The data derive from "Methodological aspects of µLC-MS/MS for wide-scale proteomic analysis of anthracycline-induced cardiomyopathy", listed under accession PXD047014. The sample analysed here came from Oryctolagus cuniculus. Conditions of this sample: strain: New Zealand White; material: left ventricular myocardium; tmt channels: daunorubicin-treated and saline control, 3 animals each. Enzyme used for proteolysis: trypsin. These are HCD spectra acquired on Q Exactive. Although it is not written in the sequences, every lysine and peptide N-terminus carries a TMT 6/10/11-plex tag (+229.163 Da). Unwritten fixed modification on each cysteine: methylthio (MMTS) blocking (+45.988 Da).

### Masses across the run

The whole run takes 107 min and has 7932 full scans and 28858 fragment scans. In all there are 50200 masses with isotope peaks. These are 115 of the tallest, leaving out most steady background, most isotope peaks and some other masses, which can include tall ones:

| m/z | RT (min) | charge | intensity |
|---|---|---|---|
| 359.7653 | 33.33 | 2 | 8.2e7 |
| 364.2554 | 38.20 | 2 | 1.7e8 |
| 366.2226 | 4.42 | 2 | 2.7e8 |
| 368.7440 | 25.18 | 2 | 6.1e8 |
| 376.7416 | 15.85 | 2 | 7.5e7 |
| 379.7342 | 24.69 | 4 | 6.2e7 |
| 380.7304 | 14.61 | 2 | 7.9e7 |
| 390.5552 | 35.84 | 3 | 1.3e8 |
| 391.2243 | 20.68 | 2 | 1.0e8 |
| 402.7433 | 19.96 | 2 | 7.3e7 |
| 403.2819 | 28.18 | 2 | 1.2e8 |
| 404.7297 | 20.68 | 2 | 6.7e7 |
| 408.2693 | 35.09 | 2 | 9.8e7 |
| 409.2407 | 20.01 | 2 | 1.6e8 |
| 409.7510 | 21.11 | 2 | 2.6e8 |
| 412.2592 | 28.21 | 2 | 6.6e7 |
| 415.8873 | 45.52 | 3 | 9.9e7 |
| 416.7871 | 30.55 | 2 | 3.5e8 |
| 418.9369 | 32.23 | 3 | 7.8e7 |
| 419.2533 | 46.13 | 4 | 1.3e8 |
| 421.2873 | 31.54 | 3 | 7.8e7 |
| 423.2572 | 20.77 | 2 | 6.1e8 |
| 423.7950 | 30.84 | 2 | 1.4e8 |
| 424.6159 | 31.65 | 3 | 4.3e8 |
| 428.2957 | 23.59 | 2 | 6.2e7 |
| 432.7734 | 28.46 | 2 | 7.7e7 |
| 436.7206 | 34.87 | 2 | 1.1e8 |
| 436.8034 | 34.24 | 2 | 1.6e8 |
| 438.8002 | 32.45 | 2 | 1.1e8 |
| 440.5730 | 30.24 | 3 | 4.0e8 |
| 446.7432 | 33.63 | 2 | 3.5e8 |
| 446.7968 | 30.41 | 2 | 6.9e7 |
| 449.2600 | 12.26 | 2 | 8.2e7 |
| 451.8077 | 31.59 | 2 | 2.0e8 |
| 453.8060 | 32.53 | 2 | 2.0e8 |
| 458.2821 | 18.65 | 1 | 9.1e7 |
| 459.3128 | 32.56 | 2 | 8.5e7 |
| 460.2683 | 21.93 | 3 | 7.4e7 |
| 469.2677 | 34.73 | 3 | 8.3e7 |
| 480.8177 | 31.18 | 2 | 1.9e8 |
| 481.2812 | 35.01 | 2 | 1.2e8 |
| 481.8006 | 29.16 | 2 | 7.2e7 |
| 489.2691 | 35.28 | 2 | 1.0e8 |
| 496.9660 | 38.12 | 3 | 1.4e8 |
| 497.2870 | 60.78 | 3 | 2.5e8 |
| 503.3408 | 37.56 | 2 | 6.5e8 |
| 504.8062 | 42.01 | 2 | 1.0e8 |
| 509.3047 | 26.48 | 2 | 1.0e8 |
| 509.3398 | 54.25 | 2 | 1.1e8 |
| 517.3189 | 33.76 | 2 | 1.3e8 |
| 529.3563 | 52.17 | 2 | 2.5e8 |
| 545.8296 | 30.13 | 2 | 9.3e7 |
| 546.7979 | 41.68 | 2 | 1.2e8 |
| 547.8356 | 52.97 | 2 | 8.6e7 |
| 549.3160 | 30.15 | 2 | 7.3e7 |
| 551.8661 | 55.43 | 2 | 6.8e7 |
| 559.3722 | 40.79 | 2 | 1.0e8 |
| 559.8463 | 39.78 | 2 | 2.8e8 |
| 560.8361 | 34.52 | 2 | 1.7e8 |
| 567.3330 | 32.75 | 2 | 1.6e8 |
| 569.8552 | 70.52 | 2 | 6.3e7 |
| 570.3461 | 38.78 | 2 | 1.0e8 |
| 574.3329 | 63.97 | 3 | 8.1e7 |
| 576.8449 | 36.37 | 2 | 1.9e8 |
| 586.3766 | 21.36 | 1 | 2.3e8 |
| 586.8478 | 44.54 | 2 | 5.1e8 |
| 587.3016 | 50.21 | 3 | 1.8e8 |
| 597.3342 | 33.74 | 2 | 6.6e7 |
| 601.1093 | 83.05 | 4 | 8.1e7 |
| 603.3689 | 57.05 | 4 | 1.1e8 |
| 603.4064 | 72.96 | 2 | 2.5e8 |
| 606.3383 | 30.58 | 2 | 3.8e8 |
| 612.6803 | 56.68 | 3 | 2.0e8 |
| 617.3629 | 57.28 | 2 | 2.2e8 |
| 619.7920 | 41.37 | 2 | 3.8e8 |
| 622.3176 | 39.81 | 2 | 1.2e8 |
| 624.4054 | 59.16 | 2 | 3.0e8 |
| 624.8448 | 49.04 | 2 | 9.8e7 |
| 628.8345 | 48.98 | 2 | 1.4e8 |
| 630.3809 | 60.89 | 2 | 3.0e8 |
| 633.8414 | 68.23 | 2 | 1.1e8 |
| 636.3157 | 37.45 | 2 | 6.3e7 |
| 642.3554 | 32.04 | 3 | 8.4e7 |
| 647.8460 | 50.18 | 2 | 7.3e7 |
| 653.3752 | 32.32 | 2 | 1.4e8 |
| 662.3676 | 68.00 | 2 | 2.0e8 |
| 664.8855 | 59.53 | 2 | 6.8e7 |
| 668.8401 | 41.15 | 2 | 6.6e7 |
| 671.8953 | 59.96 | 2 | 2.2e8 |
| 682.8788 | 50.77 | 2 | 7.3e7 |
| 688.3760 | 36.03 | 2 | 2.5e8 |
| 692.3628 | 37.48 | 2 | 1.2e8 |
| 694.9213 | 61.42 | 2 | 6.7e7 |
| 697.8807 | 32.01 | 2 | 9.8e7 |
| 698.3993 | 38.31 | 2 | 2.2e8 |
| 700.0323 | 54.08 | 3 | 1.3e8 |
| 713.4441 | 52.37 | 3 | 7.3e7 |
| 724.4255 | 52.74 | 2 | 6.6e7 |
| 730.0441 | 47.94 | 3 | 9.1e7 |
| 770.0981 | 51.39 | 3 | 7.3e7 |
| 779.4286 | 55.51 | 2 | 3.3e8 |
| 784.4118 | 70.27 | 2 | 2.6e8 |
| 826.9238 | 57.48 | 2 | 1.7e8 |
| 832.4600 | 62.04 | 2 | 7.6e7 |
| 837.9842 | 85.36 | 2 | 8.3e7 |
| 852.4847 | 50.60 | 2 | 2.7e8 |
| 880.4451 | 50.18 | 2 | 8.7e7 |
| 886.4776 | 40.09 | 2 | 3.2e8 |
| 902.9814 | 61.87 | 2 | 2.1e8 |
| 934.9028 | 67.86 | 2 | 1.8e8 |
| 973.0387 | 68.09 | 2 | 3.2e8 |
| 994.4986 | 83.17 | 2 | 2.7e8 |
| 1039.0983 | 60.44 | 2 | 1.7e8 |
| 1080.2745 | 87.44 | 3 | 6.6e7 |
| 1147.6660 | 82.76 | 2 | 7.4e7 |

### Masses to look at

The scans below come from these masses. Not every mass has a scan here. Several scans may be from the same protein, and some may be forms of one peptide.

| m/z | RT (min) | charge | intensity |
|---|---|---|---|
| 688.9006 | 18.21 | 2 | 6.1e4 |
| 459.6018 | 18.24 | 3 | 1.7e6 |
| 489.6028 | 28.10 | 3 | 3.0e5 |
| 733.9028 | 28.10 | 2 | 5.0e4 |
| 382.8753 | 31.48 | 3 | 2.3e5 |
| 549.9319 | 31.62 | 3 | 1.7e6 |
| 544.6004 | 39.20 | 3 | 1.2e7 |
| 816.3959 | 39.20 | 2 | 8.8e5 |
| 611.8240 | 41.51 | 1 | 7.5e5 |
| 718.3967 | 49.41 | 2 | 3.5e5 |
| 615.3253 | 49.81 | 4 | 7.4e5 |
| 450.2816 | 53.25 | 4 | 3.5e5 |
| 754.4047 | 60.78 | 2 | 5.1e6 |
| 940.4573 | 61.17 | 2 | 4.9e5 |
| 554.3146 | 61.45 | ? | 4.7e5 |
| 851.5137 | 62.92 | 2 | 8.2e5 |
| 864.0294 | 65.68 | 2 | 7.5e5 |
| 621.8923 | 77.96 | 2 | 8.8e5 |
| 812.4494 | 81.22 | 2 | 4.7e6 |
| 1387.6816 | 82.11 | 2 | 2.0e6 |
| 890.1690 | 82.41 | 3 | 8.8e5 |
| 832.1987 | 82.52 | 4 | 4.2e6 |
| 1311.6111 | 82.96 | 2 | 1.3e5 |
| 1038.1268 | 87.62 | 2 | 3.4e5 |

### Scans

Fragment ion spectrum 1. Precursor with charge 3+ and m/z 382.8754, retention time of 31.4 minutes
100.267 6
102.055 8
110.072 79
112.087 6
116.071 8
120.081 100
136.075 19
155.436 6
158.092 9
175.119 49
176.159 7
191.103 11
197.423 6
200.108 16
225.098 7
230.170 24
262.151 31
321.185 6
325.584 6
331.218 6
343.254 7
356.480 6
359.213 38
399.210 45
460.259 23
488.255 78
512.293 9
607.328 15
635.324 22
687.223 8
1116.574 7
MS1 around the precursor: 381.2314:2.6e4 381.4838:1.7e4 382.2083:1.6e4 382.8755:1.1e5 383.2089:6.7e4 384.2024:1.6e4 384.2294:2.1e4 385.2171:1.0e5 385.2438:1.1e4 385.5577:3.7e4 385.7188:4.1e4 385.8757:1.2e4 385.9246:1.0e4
Fragment ions: {"102.055": "Imm-E", "110.072": "Imm-H", "112.087": "Imm-R-NH3", "120.081": "Imm-F", "158.092": "y1-NH3+", "175.119": "y1+", "191.103": "y3-H2O++", "200.108": "y3++", "225.098": "internal HS", "230.170": "tag ion", "262.151": "y2+", "331.218": "a1+", "359.213": "b1+", "399.210": "y3+", "460.259": "a2+", "488.255": "b2+", "512.293": "y4+", "607.328": "a3+", "635.324": "b3+"}
Sequences that fit:
* EEFIHSR, 0.98
From: Kinesin light chain 1 (KLC1, A0A5F9CMJ2)

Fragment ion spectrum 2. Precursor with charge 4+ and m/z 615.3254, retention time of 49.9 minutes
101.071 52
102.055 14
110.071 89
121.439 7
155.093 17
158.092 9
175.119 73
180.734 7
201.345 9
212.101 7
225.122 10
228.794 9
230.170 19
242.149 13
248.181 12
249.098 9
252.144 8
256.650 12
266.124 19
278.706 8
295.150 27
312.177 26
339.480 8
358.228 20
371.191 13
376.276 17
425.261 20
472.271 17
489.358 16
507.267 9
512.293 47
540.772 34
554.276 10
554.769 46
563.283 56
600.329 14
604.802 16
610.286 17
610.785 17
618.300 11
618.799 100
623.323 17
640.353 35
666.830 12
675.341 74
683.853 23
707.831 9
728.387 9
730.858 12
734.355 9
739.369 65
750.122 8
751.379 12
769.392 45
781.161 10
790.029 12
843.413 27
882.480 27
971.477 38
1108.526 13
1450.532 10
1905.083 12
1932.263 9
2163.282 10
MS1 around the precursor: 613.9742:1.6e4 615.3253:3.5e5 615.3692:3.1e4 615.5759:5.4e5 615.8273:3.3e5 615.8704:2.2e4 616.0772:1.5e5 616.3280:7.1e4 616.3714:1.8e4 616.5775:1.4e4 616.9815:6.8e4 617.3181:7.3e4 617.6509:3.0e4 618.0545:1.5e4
Fragment ions: {"101.071": "Imm-Q", "102.055": "Imm-E", "110.071": "Imm-H", "158.092": "y1-NH3+", "175.119": "y1+", "230.170": "tag ion", "242.149": "internal QI", "256.650": "y4++", "266.124": "internal QH", "295.150": "y2-NH3+", "312.177": "y2+", "358.228": "b1+", "371.191": "internal LEQ", "425.261": "y3+", "472.271": "b2+", "507.267": "internal QHQI", "512.293": "y4+", "554.769": "b7++", "600.329": "b3+", "610.286": "b8-NH3++", "610.785": "b8-NH3++ iso1", "618.799": "b8++", "623.323": "y5-NH3+", "640.353": "y5+", "666.830": "b9-NH3++", "675.341": "b9++", "728.387": "b4+", "730.858": "b10-NH3++", "739.369": "b10++", "751.379": "y6-H2O+", "769.392": "y6+", "843.413": "b5+", "882.480": "y7+", "971.477": "b6+", "1108.526": "b7+"}
Sequences that fit:
* QNQQDQHQIQVLEQSIHR, 0.99
From: Palmdelphin (PALMD, G1T2X6)

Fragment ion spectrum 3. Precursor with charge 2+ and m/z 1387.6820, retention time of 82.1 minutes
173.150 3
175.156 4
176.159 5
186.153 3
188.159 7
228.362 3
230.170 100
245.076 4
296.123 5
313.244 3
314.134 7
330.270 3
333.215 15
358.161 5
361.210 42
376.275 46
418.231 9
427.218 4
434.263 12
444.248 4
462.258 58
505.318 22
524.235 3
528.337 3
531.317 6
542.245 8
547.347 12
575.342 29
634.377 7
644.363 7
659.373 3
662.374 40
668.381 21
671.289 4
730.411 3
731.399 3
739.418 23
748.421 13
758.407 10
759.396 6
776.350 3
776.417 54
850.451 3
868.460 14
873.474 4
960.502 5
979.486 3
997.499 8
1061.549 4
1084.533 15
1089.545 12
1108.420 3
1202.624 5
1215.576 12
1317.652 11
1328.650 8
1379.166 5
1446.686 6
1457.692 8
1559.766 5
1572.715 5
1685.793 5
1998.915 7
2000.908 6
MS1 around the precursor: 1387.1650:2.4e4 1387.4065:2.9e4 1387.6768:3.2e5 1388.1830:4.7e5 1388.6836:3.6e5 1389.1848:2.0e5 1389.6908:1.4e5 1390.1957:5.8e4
Fragment ions: {"230.170": "tag ion", "245.076": "internal DE", "296.123": "internal PSE-H2O", "314.134": "internal PSE", "333.215": "a1+", "358.161": "internal ELD", "361.210": "b1+", "376.275": "y1+", "427.218": "internal PSEL", "434.263": "a2+", "444.248": "b2-H2O+", "462.258": "b2+", "505.318": "y2+", "542.245": "internal PSELD", "547.347": "a3+", "575.342": "b3+", "634.377": "a4+", "644.363": "b4-H2O+", "662.374": "b4+", "668.381": "y3+", "671.289": "internal PSELDE", "739.418": "y4+", "748.421": "a5+", "758.407": "b5-H2O+", "759.396": "b5-NH3+", "776.417": "b5+", "850.451": "y5-H2O+", "868.460": "y5+", "873.474": "b6+", "960.502": "b7+", "979.486": "y6-H2O+", "997.499": "y6+", "1061.549": "a8+", "1084.533": "y7+", "1089.545": "b8+", "1202.624": "b9+", "1215.576": "y8+", "1317.652": "b10+", "1328.650": "y9+", "1379.166": "precursor-NH3++", "1446.686": "b11+", "1457.692": "y10+", "1572.715": "y11+"}
Sequences that fit:
* MTLSNPSELDELMSEEAYEK, 0.99
From: Glycine cleavage system H protein, mitochondrial (GCSH, Q9N121)

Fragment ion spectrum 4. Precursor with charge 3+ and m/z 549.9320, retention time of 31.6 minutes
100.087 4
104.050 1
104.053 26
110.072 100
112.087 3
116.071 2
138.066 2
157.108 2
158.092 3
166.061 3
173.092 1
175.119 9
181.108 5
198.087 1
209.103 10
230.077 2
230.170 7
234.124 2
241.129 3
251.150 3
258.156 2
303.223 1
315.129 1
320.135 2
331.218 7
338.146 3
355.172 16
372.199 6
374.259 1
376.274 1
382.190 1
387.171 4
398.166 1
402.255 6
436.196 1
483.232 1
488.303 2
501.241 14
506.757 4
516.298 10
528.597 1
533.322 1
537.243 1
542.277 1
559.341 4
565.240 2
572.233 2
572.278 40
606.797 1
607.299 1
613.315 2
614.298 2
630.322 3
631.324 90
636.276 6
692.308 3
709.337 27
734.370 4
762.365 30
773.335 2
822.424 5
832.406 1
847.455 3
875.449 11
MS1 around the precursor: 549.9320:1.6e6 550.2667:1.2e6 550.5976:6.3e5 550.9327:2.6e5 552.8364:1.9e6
Fragment ions: {"104.053": "Imm-M", "110.072": "Imm-H", "112.087": "Imm-R-NH3", "157.108": "y1-H2O+", "158.092": "y1-NH3+", "175.119": "y1+", "181.108": "internal HA-CO", "209.103": "internal HA", "230.077": "internal ND", "230.170": "tag ion", "251.150": "internal IH", "258.156": "y2-CH4SO+", "303.223": "a1+", "315.129": "internal AEN", "320.135": "internal HAE-H2O", "331.218": "b1+", "338.146": "internal HAE", "355.172": "y6-CH4SO++", "372.199": "y3-CH4SO+", "374.259": "a2+", "382.190": "internal MIH", "387.171": "y6++", "402.255": "b2+", "436.196": "y3+", "488.303": "a3+", "501.241": "y4-CH4SO+", "506.757": "b7++", "516.298": "b3+", "528.597": "precursor-CH4SO+++", "542.277": "b8++", "565.240": "y4+", "572.278": "y5-CH4SO+", "606.797": "b9++", "607.299": "b9++ iso1", "613.315": "b4-H2O+", "614.298": "b4-NH3+", "631.324": "b4+", "636.276": "y5+", "709.337": "y6-CH4SO+", "734.370": "a5+", "762.365": "b5+", "773.335": "y6+", "822.424": "y7-CH4SO+", "847.455": "a6+", "875.449": "b6+"}
Sequences that fit:
* TANDMIHAENM(ox)R, 0.99
From: FERM domain-containing protein (MSN, G1SCP8)

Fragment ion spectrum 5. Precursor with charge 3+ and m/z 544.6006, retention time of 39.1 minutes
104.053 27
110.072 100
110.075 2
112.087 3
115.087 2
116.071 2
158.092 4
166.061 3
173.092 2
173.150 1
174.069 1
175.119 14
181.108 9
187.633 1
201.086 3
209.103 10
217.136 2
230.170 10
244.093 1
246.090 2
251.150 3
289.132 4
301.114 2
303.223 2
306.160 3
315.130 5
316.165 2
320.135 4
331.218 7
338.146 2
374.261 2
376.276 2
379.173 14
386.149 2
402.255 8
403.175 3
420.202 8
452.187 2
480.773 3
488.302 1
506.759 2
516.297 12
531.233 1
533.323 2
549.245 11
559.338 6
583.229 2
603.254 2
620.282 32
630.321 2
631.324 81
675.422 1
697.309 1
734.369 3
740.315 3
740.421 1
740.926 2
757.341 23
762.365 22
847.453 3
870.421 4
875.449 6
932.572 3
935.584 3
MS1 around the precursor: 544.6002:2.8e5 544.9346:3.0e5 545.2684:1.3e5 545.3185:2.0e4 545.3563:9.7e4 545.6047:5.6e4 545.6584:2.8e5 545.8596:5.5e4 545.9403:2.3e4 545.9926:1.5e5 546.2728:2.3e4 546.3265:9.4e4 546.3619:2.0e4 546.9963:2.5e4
Against scan 4, the neutral mass is about 15.99 Da lighter. The peaks in common include scan 4's b1+, b2+, b3+, b4+, b5+, b6+, b7++ and y1+. Moved by the same mass, divided by the ion's charge: scan 4's y3+ to 420.202, y4+ to 549.245, y5+ to 620.282, y6+ to 757.341, y6++ to 379.173.
Fragment ions: {"104.053": "Imm-M", "110.072": "Imm-H", "112.087": "Imm-R-NH3", "158.092": "y1-NH3+", "173.092": "internal AE-CO", "175.119": "y1+", "181.108": "internal HA-CO", "201.086": "internal AE", "209.103": "internal HA", "230.170": "tag ion", "244.093": "internal EN", "246.090": "internal NM", "251.150": "internal IH", "289.132": "y2-NH3+", "301.114": "internal AND", "303.223": "a1+", "306.160": "y2+", "315.130": "internal AEN", "320.135": "internal HAE-H2O", "331.218": "b1+", "338.146": "internal HAE", "374.261": "a2+", "379.173": "y6++", "402.255": "b2+", "403.175": "y3-NH3+", "420.202": "y3+", "452.187": "internal HAEN", "488.302": "a3+", "506.759": "b7++", "516.297": "b3+", "531.233": "y4-H2O+", "549.245": "y4+", "603.254": "y5-NH3+", "620.282": "y5+", "631.324": "b4+", "734.369": "a5+", "740.315": "y6-NH3+", "757.341": "y6+", "762.365": "b5+", "847.453": "a6+", "870.421": "y7+", "875.449": "b6+"}
Sequences that fit:
* TANDMIHAENMR, 0.99
From: FERM domain-containing protein (MSN, G1SCP8)

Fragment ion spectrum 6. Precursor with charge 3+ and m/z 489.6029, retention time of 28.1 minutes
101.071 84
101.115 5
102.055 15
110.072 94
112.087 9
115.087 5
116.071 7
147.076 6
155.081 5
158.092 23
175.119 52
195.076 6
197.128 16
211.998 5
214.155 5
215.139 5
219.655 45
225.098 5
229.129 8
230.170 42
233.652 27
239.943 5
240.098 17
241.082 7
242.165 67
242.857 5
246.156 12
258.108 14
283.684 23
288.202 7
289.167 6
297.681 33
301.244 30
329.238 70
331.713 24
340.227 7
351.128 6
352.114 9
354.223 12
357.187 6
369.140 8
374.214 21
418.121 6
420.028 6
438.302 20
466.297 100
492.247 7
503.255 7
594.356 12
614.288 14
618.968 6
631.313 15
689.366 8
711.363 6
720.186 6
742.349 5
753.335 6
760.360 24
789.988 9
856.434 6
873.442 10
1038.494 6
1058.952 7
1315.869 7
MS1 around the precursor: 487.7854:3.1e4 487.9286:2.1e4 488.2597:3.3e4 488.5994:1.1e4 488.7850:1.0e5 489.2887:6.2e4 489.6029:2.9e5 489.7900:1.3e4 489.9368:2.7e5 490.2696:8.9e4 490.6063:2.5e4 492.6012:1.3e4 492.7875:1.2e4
Fragment ions: {"101.071": "Imm-Q", "102.055": "Imm-E", "110.072": "Imm-H", "112.087": "Imm-R-NH3", "158.092": "y1-NH3+", "175.119": "y1+", "229.129": "y2-NH3+", "230.170": "tag ion", "233.652": "b2++", "240.098": "internal EQ-H2O", "246.156": "y2+", "258.108": "internal EQ", "289.167": "b3-NH3++", "297.681": "b3++", "301.244": "a1+", "329.238": "b1+", "354.223": "b4++", "357.187": "y3-NH3+", "374.214": "y3+", "438.302": "a2+", "466.297": "b2+", "492.247": "y8-H2O++", "503.255": "y4+", "594.356": "b3+", "614.288": "y5-NH3+", "631.313": "y5+", "742.349": "y6-H2O+", "760.360": "y6+", "873.442": "y7+"}
Sequences that fit:
* VHQLEQEQAR, 0.99
From: BSD domain containing 1 (BSDC1, A0A5F9DTK9)

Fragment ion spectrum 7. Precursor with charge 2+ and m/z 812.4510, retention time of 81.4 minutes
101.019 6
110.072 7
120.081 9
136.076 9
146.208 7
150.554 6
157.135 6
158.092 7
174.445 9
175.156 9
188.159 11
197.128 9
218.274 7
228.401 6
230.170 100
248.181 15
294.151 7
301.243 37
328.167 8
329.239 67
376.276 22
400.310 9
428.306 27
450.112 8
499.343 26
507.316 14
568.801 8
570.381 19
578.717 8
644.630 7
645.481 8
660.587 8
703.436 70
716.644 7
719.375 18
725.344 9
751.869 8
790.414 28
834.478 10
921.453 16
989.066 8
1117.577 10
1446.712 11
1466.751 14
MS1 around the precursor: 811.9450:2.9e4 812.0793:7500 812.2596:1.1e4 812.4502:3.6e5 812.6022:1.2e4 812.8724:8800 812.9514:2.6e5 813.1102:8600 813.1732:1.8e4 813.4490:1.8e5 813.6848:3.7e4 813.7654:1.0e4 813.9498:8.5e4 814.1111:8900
Fragment ions: {"197.128": "internal PV", "230.170": "tag ion", "301.243": "a1+", "328.167": "internal MPV", "329.239": "b1+", "376.276": "y1+", "400.310": "a2+", "428.306": "b2+", "499.343": "b3+", "507.316": "y2+", "570.381": "b4+", "703.436": "y4+", "719.375": "b5+", "790.414": "b6+", "834.478": "y5+", "921.453": "b7+", "1117.577": "b9+"}
Sequences that fit:
* VVAACAMPVMK, 0.99
From: NADH-ubiquinone oxidoreductase 75 kDa subunit, mitochondrial (NDUFS1, G1T359)

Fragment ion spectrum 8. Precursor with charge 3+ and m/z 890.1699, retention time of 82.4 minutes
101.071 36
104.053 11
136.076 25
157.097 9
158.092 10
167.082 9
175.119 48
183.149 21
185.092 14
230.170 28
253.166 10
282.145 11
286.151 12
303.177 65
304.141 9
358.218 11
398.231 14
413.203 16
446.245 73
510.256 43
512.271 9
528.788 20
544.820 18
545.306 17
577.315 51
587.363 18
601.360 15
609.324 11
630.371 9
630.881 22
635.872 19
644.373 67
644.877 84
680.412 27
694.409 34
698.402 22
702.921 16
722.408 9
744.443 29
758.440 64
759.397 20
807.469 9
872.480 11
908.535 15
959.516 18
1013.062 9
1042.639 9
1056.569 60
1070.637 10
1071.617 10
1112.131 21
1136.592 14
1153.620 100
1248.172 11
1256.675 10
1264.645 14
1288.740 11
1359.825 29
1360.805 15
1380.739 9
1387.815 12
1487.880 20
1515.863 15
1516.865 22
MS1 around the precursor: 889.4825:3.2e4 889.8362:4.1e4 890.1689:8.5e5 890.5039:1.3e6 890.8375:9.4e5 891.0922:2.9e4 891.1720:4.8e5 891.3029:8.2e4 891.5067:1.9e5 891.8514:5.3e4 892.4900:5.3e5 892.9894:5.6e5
Fragment ions: {"101.071": "Imm-Q", "136.076": "Imm-Y", "157.097": "internal PS-CO", "158.092": "y1-NH3+", "167.082": "internal PS-H2O", "175.119": "y1+", "185.092": "internal PS", "230.170": "tag ion", "282.145": "internal PPS", "286.151": "y2-NH3+", "303.177": "y2+", "358.218": "b4++", "398.231": "b5-NH3++", "413.203": "internal PSLD", "446.245": "b2+", "510.256": "internal PPSLD", "512.271": "internal PSLDV", "528.788": "y9++", "544.820": "b7++", "545.306": "y4+", "577.315": "y10++", "601.360": "b8++", "609.324": "internal PPSLDV", "635.872": "b9-H2O++", "644.373": "y5+", "644.877": "b9++", "694.409": "b10++", "698.402": "b4-NH3+", "758.440": "b11++", "759.397": "y6+", "872.480": "y7+", "908.535": "b6-NH3+", "959.516": "y8+", "1013.062": "b16++", "1056.569": "y9+", "1112.131": "y19++", "1136.592": "y10-NH3+", "1153.620": "y10+", "1264.645": "y11-NH3+", "1288.740": "b9+", "1359.825": "a10+", "1380.739": "y12+", "1387.815": "b10+", "1487.880": "a11+", "1515.863": "b11+", "1516.865": "b11+ iso1"}
Sequences that fit:
* TDLRPIYISVQPPSLDVLEQR, 0.99
From: Guanylate kinase (GUK1, G1TZ26)

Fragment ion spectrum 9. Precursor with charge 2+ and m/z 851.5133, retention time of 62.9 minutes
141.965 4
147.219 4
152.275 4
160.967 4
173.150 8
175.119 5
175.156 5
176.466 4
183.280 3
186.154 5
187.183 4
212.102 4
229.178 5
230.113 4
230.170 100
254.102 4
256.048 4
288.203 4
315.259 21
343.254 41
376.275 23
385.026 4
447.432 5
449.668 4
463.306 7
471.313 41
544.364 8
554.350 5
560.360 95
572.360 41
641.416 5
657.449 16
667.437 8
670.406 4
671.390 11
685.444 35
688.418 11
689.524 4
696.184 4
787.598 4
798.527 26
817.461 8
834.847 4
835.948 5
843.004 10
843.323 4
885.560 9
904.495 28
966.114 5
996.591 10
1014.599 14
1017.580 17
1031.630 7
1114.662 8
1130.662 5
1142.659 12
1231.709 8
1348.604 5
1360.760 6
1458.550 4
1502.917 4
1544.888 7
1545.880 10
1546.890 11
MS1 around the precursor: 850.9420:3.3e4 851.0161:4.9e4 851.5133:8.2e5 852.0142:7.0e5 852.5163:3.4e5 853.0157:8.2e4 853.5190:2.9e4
Fragment ions: {"212.102": "internal QT-H2O", "230.113": "internal QT", "230.170": "tag ion", "315.259": "a1+", "343.254": "b1+", "376.275": "y1+", "463.306": "y2+", "471.313": "b2+", "544.364": "a3+", "554.350": "b3-H2O+", "560.360": "y3+", "572.360": "b3+", "657.449": "a4+", "667.437": "b4-H2O+", "670.406": "y4-H2O+", "671.390": "y4-NH3+", "685.444": "b4+", "688.418": "y4+", "798.527": "b5+", "817.461": "y5+", "843.004": "precursor-NH3++", "885.560": "b6+", "904.495": "y6+", "996.591": "b7-H2O+", "1014.599": "b7+", "1017.580": "y7+", "1114.662": "a8+", "1130.662": "y8+", "1142.659": "b8+", "1231.709": "y9+"}
Sequences that fit:
* LQTIISEQPSK, 0.99
From: Kinectin 1 (KTN1, G1SZR7)

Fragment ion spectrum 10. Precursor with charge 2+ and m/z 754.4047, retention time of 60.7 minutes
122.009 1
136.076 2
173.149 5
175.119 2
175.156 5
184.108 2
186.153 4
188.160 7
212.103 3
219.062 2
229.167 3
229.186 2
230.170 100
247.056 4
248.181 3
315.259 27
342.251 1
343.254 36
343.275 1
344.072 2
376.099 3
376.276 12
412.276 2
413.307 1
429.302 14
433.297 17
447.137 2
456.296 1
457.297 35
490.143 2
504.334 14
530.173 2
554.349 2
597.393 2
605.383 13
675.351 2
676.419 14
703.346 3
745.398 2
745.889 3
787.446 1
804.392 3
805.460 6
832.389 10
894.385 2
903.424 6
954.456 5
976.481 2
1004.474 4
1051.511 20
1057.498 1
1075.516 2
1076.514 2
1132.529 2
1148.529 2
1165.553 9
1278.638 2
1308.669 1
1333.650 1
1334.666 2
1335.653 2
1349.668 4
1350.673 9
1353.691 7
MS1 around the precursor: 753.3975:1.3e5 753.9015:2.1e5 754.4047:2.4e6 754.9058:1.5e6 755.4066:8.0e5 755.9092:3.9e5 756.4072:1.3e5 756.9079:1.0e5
Fragment ions: {"184.108": "internal NP-CO", "212.103": "internal NP", "219.062": "internal PC-CO", "230.170": "tag ion", "247.056": "internal PC", "315.259": "a1+", "343.254": "b1+", "376.099": "internal PCE", "376.276": "y1+", "429.302": "a2+", "433.297": "y2+", "447.137": "internal PCEA", "457.297": "b2+", "490.143": "internal NPCE", "504.334": "y3+", "554.349": "b3+", "605.383": "y4+", "675.351": "a4+", "676.419": "y5+", "703.346": "b4+", "745.398": "precursor-H2O++", "745.889": "precursor-NH3++", "787.446": "y6-H2O+", "804.392": "a5+", "805.460": "y6+", "832.389": "b5+", "903.424": "b6+", "954.456": "y7+", "976.481": "a7+", "1004.474": "b7+", "1051.511": "y8+", "1057.498": "b8-H2O+", "1075.516": "b8+", "1076.514": "b8+ iso1", "1132.529": "b9+", "1148.529": "y9-NH3+", "1165.553": "y9+"}
Sequences that fit:
* LNPCEATAGK, 0.99
From: Palmdelphin (PALMD, G1T2X6)

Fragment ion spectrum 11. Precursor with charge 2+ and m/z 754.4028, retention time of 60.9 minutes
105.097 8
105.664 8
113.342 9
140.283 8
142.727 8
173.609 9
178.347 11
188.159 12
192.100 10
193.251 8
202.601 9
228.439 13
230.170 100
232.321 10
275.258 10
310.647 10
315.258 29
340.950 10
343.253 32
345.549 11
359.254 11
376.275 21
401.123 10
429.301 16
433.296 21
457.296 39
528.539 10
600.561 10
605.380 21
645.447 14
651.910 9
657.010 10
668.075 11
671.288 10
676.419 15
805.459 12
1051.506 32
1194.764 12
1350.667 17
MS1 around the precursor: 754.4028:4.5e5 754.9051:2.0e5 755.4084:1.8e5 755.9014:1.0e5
Same precursor as scan 10 and at about the same time. Shared peaks include scan 10's b1+, b2+, y1+, y2+, y4+, y5+, y6+ and y8+.
Fragment ions: {"230.170": "tag ion", "315.258": "a1+", "343.253": "b1+", "376.275": "y1+", "429.301": "a2+", "433.296": "y2+", "457.296": "b2+", "605.380": "y4+", "676.419": "y5+", "805.459": "y6+", "1051.506": "y8+"}
Sequences that fit:
* LNPCEATAGK, 0.99
From: Palmdelphin (PALMD, G1T2X6)

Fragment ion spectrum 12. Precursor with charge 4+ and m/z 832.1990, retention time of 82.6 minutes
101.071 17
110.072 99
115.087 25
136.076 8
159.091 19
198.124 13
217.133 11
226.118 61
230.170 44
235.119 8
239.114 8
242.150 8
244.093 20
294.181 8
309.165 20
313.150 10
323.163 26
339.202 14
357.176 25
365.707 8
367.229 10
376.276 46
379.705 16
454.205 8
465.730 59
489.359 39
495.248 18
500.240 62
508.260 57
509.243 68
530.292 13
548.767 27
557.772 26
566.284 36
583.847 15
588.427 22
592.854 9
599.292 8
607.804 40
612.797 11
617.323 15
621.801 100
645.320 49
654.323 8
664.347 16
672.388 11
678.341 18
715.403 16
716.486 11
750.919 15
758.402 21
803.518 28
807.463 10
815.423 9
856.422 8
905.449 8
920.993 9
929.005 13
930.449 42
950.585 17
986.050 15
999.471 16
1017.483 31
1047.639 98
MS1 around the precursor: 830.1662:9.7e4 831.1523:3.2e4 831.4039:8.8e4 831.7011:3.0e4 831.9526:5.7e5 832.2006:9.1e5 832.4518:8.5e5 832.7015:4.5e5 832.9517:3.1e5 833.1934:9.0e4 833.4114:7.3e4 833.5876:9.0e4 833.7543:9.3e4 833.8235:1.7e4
Fragment ions: {"101.071": "Imm-Q", "110.072": "Imm-H", "136.076": "Imm-Y", "198.124": "internal PQ-CO", "226.118": "internal PQ", "230.170": "tag ion", "235.119": "internal HP", "239.114": "internal TH", "242.150": "internal QI", "244.093": "internal QD", "313.150": "internal SPQ", "323.163": "b3++", "339.202": "internal PQI", "357.176": "internal LQD", "376.276": "y1+", "379.705": "b4++", "465.730": "b6++", "489.359": "y2+", "500.240": "b7-H2O++", "508.260": "b2+", "509.243": "b7++", "548.767": "b8-H2O++", "557.772": "b8++", "583.847": "y8-H2O++", "588.427": "y3+", "592.854": "y8++", "612.797": "b9-H2O++", "617.323": "a3+", "621.801": "b9++", "645.320": "b3+", "678.341": "b10++", "715.403": "y11++", "716.486": "y4+", "750.919": "y12++", "758.402": "b4+", "803.518": "y5+", "807.463": "y13++", "815.423": "b5+", "856.422": "b13++", "929.005": "y15++", "930.449": "b6+", "950.585": "y6+", "999.471": "b7-H2O+", "1017.483": "b7+", "1047.639": "y7+"}
Sequences that fit:
* YDHLGDSPQILQDIASGTHPFSQVLK picked at isotope +1, 0.99
From: NADH-ubiquinone oxidoreductase 75 kDa subunit, mitochondrial (NDUFS1, G1T359)

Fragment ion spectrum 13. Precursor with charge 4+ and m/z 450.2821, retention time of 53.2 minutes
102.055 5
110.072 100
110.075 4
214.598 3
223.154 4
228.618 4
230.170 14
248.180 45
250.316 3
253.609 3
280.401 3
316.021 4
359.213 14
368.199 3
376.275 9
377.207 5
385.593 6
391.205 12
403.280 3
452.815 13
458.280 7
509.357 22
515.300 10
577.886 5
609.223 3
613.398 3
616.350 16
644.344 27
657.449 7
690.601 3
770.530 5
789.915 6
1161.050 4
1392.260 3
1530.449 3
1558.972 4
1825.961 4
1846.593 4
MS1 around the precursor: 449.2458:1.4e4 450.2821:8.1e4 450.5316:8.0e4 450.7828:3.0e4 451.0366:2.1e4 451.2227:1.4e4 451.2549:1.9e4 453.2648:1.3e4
Fragment ions: none
Sequences that fit: none found

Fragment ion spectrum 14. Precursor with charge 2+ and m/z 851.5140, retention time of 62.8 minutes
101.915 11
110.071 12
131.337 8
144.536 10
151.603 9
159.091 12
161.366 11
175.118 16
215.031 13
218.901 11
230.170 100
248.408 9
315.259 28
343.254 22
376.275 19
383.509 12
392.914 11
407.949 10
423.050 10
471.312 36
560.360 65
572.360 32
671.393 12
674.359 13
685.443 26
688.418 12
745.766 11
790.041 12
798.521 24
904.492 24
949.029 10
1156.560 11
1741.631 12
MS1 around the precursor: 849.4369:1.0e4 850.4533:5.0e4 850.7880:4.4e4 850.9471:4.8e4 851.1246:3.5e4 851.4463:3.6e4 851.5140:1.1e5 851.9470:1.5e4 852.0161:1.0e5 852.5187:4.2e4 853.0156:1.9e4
Same precursor as scan 9 and at about the same time. Shared peaks include scan 9's b2+, b3+, b4+, b5+, y1+, y3+, y4+ and y6+.
Fragment ions: {"230.170": "tag ion", "315.259": "a1+", "343.254": "b1+", "376.275": "y1+", "471.312": "b2+", "560.360": "y3+", "572.360": "b3+", "671.393": "y4-NH3+", "685.443": "b4+", "688.418": "y4+", "798.521": "b5+", "904.492": "y6+"}
Sequences that fit:
* LQTIISEQPSK, 0.99
From: Kinectin 1 (KTN1, G1SZR7)

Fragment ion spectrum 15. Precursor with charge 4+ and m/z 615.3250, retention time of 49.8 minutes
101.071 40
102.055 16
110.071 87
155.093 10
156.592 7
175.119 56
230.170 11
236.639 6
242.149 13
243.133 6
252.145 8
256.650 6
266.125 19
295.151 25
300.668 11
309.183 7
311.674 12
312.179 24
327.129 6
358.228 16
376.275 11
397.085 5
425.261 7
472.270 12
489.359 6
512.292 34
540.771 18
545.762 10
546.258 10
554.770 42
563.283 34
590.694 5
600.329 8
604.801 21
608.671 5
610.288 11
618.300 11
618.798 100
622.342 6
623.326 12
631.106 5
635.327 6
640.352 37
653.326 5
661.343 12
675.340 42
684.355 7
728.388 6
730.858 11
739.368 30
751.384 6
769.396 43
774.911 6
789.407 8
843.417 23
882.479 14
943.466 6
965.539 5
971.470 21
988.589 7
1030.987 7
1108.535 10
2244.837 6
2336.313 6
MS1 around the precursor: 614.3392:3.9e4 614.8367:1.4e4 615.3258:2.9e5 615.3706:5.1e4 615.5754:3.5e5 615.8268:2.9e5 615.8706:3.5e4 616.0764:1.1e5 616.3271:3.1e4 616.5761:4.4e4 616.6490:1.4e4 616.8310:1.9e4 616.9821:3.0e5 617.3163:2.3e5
The same precursor as scan 2 and at about the same time. Recurring here: scan 2's y1+, y2+, y3+, y4+, y4++, y5+, y6+ and y7+.
Fragment ions: {"101.071": "Imm-Q", "102.055": "Imm-E", "110.071": "Imm-H", "156.592": "y2++", "175.119": "y1+", "230.170": "tag ion", "242.149": "internal QI", "243.133": "internal LE", "256.650": "y4++", "266.125": "internal QH", "295.151": "y2-NH3+", "311.674": "y5-H2O++", "312.179": "y2+", "358.228": "b1+", "425.261": "y3+", "472.270": "b2+", "512.292": "y4+", "545.762": "b7-H2O++", "546.258": "b7-NH3++", "554.770": "b7++", "600.329": "b3+", "610.288": "b8-NH3++", "618.798": "b8++", "622.342": "y5-H2O+", "623.326": "y5-NH3+", "640.352": "y5+", "675.340": "b9++", "728.388": "b4+", "730.858": "b10-NH3++", "739.368": "b10++", "751.384": "y6-H2O+", "769.396": "y6+", "843.417": "b5+", "882.479": "y7+", "971.470": "b6+", "1108.535": "b7+"}
Sequences that fit:
* QNQQDQHQIQVLEQSIHR, 0.99
From: Palmdelphin (PALMD, G1T2X6)

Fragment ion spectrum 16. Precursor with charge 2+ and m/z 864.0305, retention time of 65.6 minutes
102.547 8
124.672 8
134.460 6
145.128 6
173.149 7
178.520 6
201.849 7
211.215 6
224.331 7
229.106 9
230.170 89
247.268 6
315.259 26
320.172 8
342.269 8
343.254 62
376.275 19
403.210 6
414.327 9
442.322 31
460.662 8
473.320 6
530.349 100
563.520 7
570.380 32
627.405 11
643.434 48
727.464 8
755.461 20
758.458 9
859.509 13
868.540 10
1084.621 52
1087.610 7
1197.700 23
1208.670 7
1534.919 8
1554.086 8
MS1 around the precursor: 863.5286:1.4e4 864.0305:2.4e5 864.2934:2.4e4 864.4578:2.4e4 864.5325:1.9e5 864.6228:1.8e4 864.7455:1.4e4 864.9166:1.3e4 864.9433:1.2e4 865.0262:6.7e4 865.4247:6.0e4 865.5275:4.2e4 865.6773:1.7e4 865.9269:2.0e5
Fragment ions: {"230.170": "tag ion", "315.259": "a1+", "343.254": "b1+", "376.275": "y1+", "414.327": "a2+", "442.322": "b2+", "530.349": "y3+", "570.380": "b3+", "627.405": "b4+", "643.434": "y4+", "727.464": "a5+", "755.461": "b5+", "758.458": "y5+", "859.509": "y6+", "868.540": "b6+", "1084.621": "b8+", "1197.700": "b9+"}
Sequences that fit:
* LVQGQLTDIPGK, 0.99
From: Lysophospholipid acyltransferase 5 (LPCAT3, G1T7G3)

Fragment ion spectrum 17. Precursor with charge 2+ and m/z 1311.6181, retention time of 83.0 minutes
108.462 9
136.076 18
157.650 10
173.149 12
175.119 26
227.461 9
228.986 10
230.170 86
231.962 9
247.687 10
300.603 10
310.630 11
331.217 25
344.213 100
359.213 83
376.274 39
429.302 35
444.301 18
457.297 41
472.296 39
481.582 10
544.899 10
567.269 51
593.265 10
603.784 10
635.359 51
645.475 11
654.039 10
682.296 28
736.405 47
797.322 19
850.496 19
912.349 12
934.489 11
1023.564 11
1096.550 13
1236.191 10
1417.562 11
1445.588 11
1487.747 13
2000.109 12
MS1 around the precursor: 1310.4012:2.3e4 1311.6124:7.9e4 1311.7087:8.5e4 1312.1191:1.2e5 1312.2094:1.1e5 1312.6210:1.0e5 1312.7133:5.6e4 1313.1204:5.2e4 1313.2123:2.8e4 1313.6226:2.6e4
Fragment ions: {"136.076": "Imm-Y", "175.119": "y1+", "230.170": "tag ion", "331.217": "a1+", "359.213": "b1+", "444.301": "a2+", "472.296": "b2+", "567.269": "y4+", "635.359": "b3+", "682.296": "y5+", "736.405": "b4+", "797.322": "y6+", "912.349": "y7+", "1417.562": "y11+"}
Sequences that fit:
* ELYTLLNENYVEDDDNMFR, 0.99
From: Glycylpeptide N-tetradecanoyltransferase (NMT1, G1SRL3)

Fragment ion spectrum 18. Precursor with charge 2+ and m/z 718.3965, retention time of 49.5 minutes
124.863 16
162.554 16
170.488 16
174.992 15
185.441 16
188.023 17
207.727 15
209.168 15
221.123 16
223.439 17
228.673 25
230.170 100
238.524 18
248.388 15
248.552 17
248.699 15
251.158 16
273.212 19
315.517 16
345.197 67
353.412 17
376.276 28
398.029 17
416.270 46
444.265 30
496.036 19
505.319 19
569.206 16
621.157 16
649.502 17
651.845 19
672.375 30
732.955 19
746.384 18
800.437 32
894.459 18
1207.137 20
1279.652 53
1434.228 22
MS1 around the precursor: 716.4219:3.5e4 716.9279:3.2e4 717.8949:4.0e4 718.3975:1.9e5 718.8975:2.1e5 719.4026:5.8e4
Fragment ions: {"230.170": "tag ion", "345.197": "b1+", "376.276": "y1+", "416.270": "a2+", "444.265": "b2+", "505.319": "y2+", "672.375": "b4+", "800.437": "b5+"}
Sequences that fit:
* DVVEQMEK, 0.90
From: Kinectin 1 (KTN1, G1SZR7)

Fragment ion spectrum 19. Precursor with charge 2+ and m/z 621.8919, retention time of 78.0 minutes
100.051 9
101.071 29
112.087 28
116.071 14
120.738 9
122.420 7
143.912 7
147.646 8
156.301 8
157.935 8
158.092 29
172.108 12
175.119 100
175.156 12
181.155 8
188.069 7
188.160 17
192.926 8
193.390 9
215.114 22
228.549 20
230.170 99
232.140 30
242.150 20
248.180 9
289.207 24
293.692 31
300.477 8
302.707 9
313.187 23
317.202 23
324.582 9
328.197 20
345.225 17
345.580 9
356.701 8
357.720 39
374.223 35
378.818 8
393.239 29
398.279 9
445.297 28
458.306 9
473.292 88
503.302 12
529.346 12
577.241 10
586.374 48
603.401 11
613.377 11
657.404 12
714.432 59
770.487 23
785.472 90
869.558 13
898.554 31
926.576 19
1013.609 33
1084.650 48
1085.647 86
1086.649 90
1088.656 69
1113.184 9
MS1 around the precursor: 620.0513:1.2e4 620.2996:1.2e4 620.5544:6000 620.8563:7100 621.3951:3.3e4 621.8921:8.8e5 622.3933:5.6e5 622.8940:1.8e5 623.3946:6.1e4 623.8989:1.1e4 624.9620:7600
Fragment ions: {"101.071": "Imm-Q", "112.087": "Imm-R-NH3", "158.092": "y1-NH3+", "175.119": "y1+", "215.114": "y2-NH3+", "230.170": "tag ion", "232.140": "y2+", "242.150": "internal LQ", "289.207": "a1+", "313.187": "internal LQA", "317.202": "b1+", "328.197": "y3-NH3+", "345.225": "y3+", "374.223": "b2+", "445.297": "a3+", "458.306": "y4+", "473.292": "b3+", "529.346": "y5+", "586.374": "b4+", "613.377": "precursor-NH3++", "657.404": "y6+", "714.432": "b5+", "770.487": "y7+", "785.472": "b6+", "869.558": "y8+", "898.554": "b7+", "926.576": "y9+"}
Sequences that fit:
* SGVLQALLGR, 0.99
From: Ras homolog gene family member T1 (RHOT1, A0A5F9CVF3)

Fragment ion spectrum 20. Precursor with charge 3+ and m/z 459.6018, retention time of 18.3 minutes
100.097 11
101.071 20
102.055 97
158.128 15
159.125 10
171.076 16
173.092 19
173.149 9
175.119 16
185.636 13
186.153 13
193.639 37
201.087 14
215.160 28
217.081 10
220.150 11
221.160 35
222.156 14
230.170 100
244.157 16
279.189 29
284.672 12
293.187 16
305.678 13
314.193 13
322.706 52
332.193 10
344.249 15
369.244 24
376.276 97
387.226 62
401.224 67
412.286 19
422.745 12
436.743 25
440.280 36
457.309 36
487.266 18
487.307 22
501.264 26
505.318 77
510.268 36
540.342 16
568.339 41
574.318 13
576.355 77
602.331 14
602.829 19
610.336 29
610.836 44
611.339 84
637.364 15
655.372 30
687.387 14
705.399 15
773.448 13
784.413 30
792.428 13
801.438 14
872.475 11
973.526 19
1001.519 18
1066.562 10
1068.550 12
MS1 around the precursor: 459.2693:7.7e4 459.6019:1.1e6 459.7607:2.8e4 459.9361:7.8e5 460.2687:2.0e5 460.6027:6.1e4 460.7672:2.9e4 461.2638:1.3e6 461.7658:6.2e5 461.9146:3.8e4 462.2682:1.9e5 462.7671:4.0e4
Fragment ions: {"101.071": "Imm-Q", "102.055": "Imm-E", "173.092": "internal EA-CO", "193.639": "b1++", "201.087": "internal EA", "217.081": "internal SE", "220.150": "b2-H2O++", "230.170": "tag ion", "244.157": "y2-H2O++", "284.672": "b3-NH3++", "293.187": "b3++", "376.276": "y1+", "401.224": "b5++", "436.743": "b6++", "440.280": "b2-NH3+", "457.309": "b2+", "487.266": "y7-H2O++", "487.307": "y2-H2O+", "501.264": "b7++", "505.318": "y2+", "568.339": "b3-NH3+", "576.355": "y3+", "655.372": "b4-NH3+", "687.387": "y4-H2O+", "705.399": "y4+", "773.448": "a5+", "784.413": "b5-NH3+", "792.428": "y5+", "801.438": "b5+", "872.475": "b6+", "973.526": "a7+", "1001.519": "b7+"}
Sequences that fit:
* RAQSEAEK, 0.99
From: FERM domain-containing protein (MSN, G1SCP8)

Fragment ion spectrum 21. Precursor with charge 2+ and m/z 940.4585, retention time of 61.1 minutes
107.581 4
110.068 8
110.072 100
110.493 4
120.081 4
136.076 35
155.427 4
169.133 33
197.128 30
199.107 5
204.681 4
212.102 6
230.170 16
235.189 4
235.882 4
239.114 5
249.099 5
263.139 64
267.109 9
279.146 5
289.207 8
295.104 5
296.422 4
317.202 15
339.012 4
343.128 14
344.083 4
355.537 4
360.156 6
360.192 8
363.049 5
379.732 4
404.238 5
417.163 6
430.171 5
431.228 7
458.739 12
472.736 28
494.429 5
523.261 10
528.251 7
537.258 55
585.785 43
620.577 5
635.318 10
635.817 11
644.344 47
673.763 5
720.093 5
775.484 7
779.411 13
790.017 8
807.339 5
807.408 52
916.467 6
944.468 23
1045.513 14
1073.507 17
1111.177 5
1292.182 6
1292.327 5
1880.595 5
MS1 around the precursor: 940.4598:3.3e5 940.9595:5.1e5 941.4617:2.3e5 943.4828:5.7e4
Fragment ions: {"110.072": "Imm-H", "120.081": "Imm-F", "136.076": "Imm-Y", "169.133": "internal PV-CO", "197.128": "internal PV", "199.107": "internal PT", "212.102": "internal NP", "230.170": "tag ion", "239.114": "internal HE-CO", "249.099": "internal HE-H2O", "263.139": "y2+", "267.109": "internal HE", "289.207": "a1+", "317.202": "b1+", "360.156": "y3-NH3+", "360.192": "internal PVY", "430.171": "internal EYH", "431.228": "internal PVYA", "528.251": "b7-H2O++", "537.258": "b7++", "585.785": "b8++", "635.318": "b9++", "635.817": "b9++ iso1", "644.344": "b4+", "779.411": "a5+", "807.408": "b5+", "916.467": "a6+", "944.468": "b6+", "1045.513": "a7+", "1073.507": "b7+"}
Sequences that fit:
* SPTEYHEPVYANPF, 0.99
From: Palmdelphin (PALMD, G1T2X6)

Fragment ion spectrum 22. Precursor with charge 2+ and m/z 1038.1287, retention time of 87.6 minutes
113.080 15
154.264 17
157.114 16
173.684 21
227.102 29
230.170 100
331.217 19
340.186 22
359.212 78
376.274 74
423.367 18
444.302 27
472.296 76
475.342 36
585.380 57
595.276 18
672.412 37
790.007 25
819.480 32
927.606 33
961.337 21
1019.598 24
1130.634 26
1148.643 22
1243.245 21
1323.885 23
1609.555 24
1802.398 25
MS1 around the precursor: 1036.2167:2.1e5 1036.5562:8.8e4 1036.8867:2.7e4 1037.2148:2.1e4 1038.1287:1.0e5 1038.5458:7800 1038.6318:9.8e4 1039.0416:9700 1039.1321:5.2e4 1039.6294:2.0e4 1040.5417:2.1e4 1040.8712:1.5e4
Fragment ions: {"227.102": "internal EP", "230.170": "tag ion", "331.217": "a1+", "340.186": "internal PEI", "359.212": "b1+", "376.274": "y1+", "444.302": "a2+", "472.296": "b2+", "475.342": "y2+", "585.380": "b3+", "672.412": "b4+", "819.480": "b5+", "927.606": "y6+", "1019.598": "b7+", "1130.634": "b8-H2O+", "1148.643": "b8+"}
Sequences that fit:
* ELISFLSEPEILVK, 0.99
From: RAB7A interacting MON1-CCZ1 complex subunit 1 (RIMOC1, G1SWU8)

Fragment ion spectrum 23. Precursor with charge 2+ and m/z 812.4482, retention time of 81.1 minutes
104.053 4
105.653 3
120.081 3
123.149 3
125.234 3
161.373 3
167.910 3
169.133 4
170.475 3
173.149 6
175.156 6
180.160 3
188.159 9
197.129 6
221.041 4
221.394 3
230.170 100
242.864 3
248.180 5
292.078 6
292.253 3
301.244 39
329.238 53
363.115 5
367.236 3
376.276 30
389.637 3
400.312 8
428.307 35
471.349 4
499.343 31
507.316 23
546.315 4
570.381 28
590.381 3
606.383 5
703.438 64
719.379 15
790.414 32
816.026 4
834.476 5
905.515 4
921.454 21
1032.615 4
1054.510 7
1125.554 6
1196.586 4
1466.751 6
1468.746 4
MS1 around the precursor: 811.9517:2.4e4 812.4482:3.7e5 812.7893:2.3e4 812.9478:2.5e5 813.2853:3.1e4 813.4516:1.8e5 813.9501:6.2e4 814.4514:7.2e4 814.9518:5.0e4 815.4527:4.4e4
The same precursor as scan 7 and at about the same time. Shared peaks include that scan's b4+, b5+, b6+, b7+, y1+, y2+, y4+ and y5+.
Fragment ions: {"104.053": "Imm-M", "169.133": "internal PV-CO", "197.129": "internal PV", "221.041": "internal AC", "230.170": "tag ion", "292.078": "internal AAC", "301.244": "a1+", "329.238": "b1+", "363.115": "internal AACA", "376.276": "y1+", "400.312": "a2+", "428.307": "b2+", "471.349": "a3+", "499.343": "b3+", "507.316": "y2+", "570.381": "b4+", "606.383": "y3+", "703.438": "y4+", "719.379": "b5+", "790.414": "b6+", "834.476": "y5+", "905.515": "y6+", "921.454": "b7+", "1054.510": "y7+", "1125.554": "y8+", "1196.586": "y9+"}
Sequences that fit:
* VVAACAMPVMK, 0.99
From: NADH-ubiquinone oxidoreductase 75 kDa subunit, mitochondrial (NDUFS1, G1T359)

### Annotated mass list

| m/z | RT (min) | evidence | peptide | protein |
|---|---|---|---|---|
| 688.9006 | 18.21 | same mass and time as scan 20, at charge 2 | RAQSEAEK | MSN |
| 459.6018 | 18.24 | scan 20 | RAQSEAEK | MSN |
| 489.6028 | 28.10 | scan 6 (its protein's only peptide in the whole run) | VHQLEQEQAR | BSDC1 (rests on one peptide) |
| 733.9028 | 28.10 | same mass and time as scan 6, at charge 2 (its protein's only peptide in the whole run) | VHQLEQEQAR | BSDC1 (rests on one peptide) |
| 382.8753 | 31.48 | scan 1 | EEFIHSR | KLC1 |
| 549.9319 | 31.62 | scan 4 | TANDMIHAENM(ox)R | MSN |
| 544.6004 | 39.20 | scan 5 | TANDMIHAENMR | MSN |
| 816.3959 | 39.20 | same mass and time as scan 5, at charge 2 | TANDMIHAENMR | MSN |
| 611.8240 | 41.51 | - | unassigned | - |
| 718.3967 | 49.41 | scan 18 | DVVEQMEK | KTN1 |
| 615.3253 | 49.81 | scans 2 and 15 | QNQQDQHQIQVLEQSIHR | PALMD |
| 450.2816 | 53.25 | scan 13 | unassigned | - |
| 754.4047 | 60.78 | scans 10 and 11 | LNPCEATAGK | PALMD |
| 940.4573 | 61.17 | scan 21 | SPTEYHEPVYANPF | PALMD |
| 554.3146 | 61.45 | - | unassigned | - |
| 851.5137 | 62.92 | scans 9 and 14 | LQTIISEQPSK | KTN1 |
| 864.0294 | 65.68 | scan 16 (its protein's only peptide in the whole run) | LVQGQLTDIPGK | LPCAT3 (rests on one peptide) |
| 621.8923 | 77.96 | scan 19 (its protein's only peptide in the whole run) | SGVLQALLGR | RHOT1 (rests on one peptide) |
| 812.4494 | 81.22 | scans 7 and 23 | VVAACAMPVMK | NDUFS1 |
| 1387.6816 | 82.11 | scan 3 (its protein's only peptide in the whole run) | MTLSNPSELDELMSEEAYEK | GCSH (rests on one peptide) |
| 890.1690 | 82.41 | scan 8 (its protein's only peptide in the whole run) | TDLRPIYISVQPPSLDVLEQR | GUK1 (rests on one peptide) |
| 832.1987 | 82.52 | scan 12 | YDHLGDSPQILQDIASGTHPFSQVLK picked at isotope +1 | NDUFS1 |
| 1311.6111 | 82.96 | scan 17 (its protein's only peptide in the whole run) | ELYTLLNENYVEDDDNMFR | NMT1 (rests on one peptide) |
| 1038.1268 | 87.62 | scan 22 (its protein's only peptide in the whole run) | ELISFLSEPEILVK | RIMOC1 (rests on one peptide) |

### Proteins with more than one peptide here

- Scans 2, 10, 11, 15 and 21: 3 peptides of Palmdelphin (PALMD, G1T2X6). These scans cover residues 67-84, 253-266 and 369-378 of its 546 residues.
- Scans 4, 5 and 20: 2 peptides of FERM domain-containing protein (MSN, G1SCP8). These scans cover residues 381-388 and 539-550 of its 577 residues.
- Scans 7, 12 and 23: 2 peptides of NADH-ubiquinone oxidoreductase 75 kDa subunit, mitochondrial (NDUFS1, G1T359). These scans cover residues 88-98 and 442-467 of its 727 residues.
- Scans 9, 14 and 18: 2 peptides of Kinectin 1 (KTN1, G1SZR7). These scans cover residues 716-734 of its 1363 residues.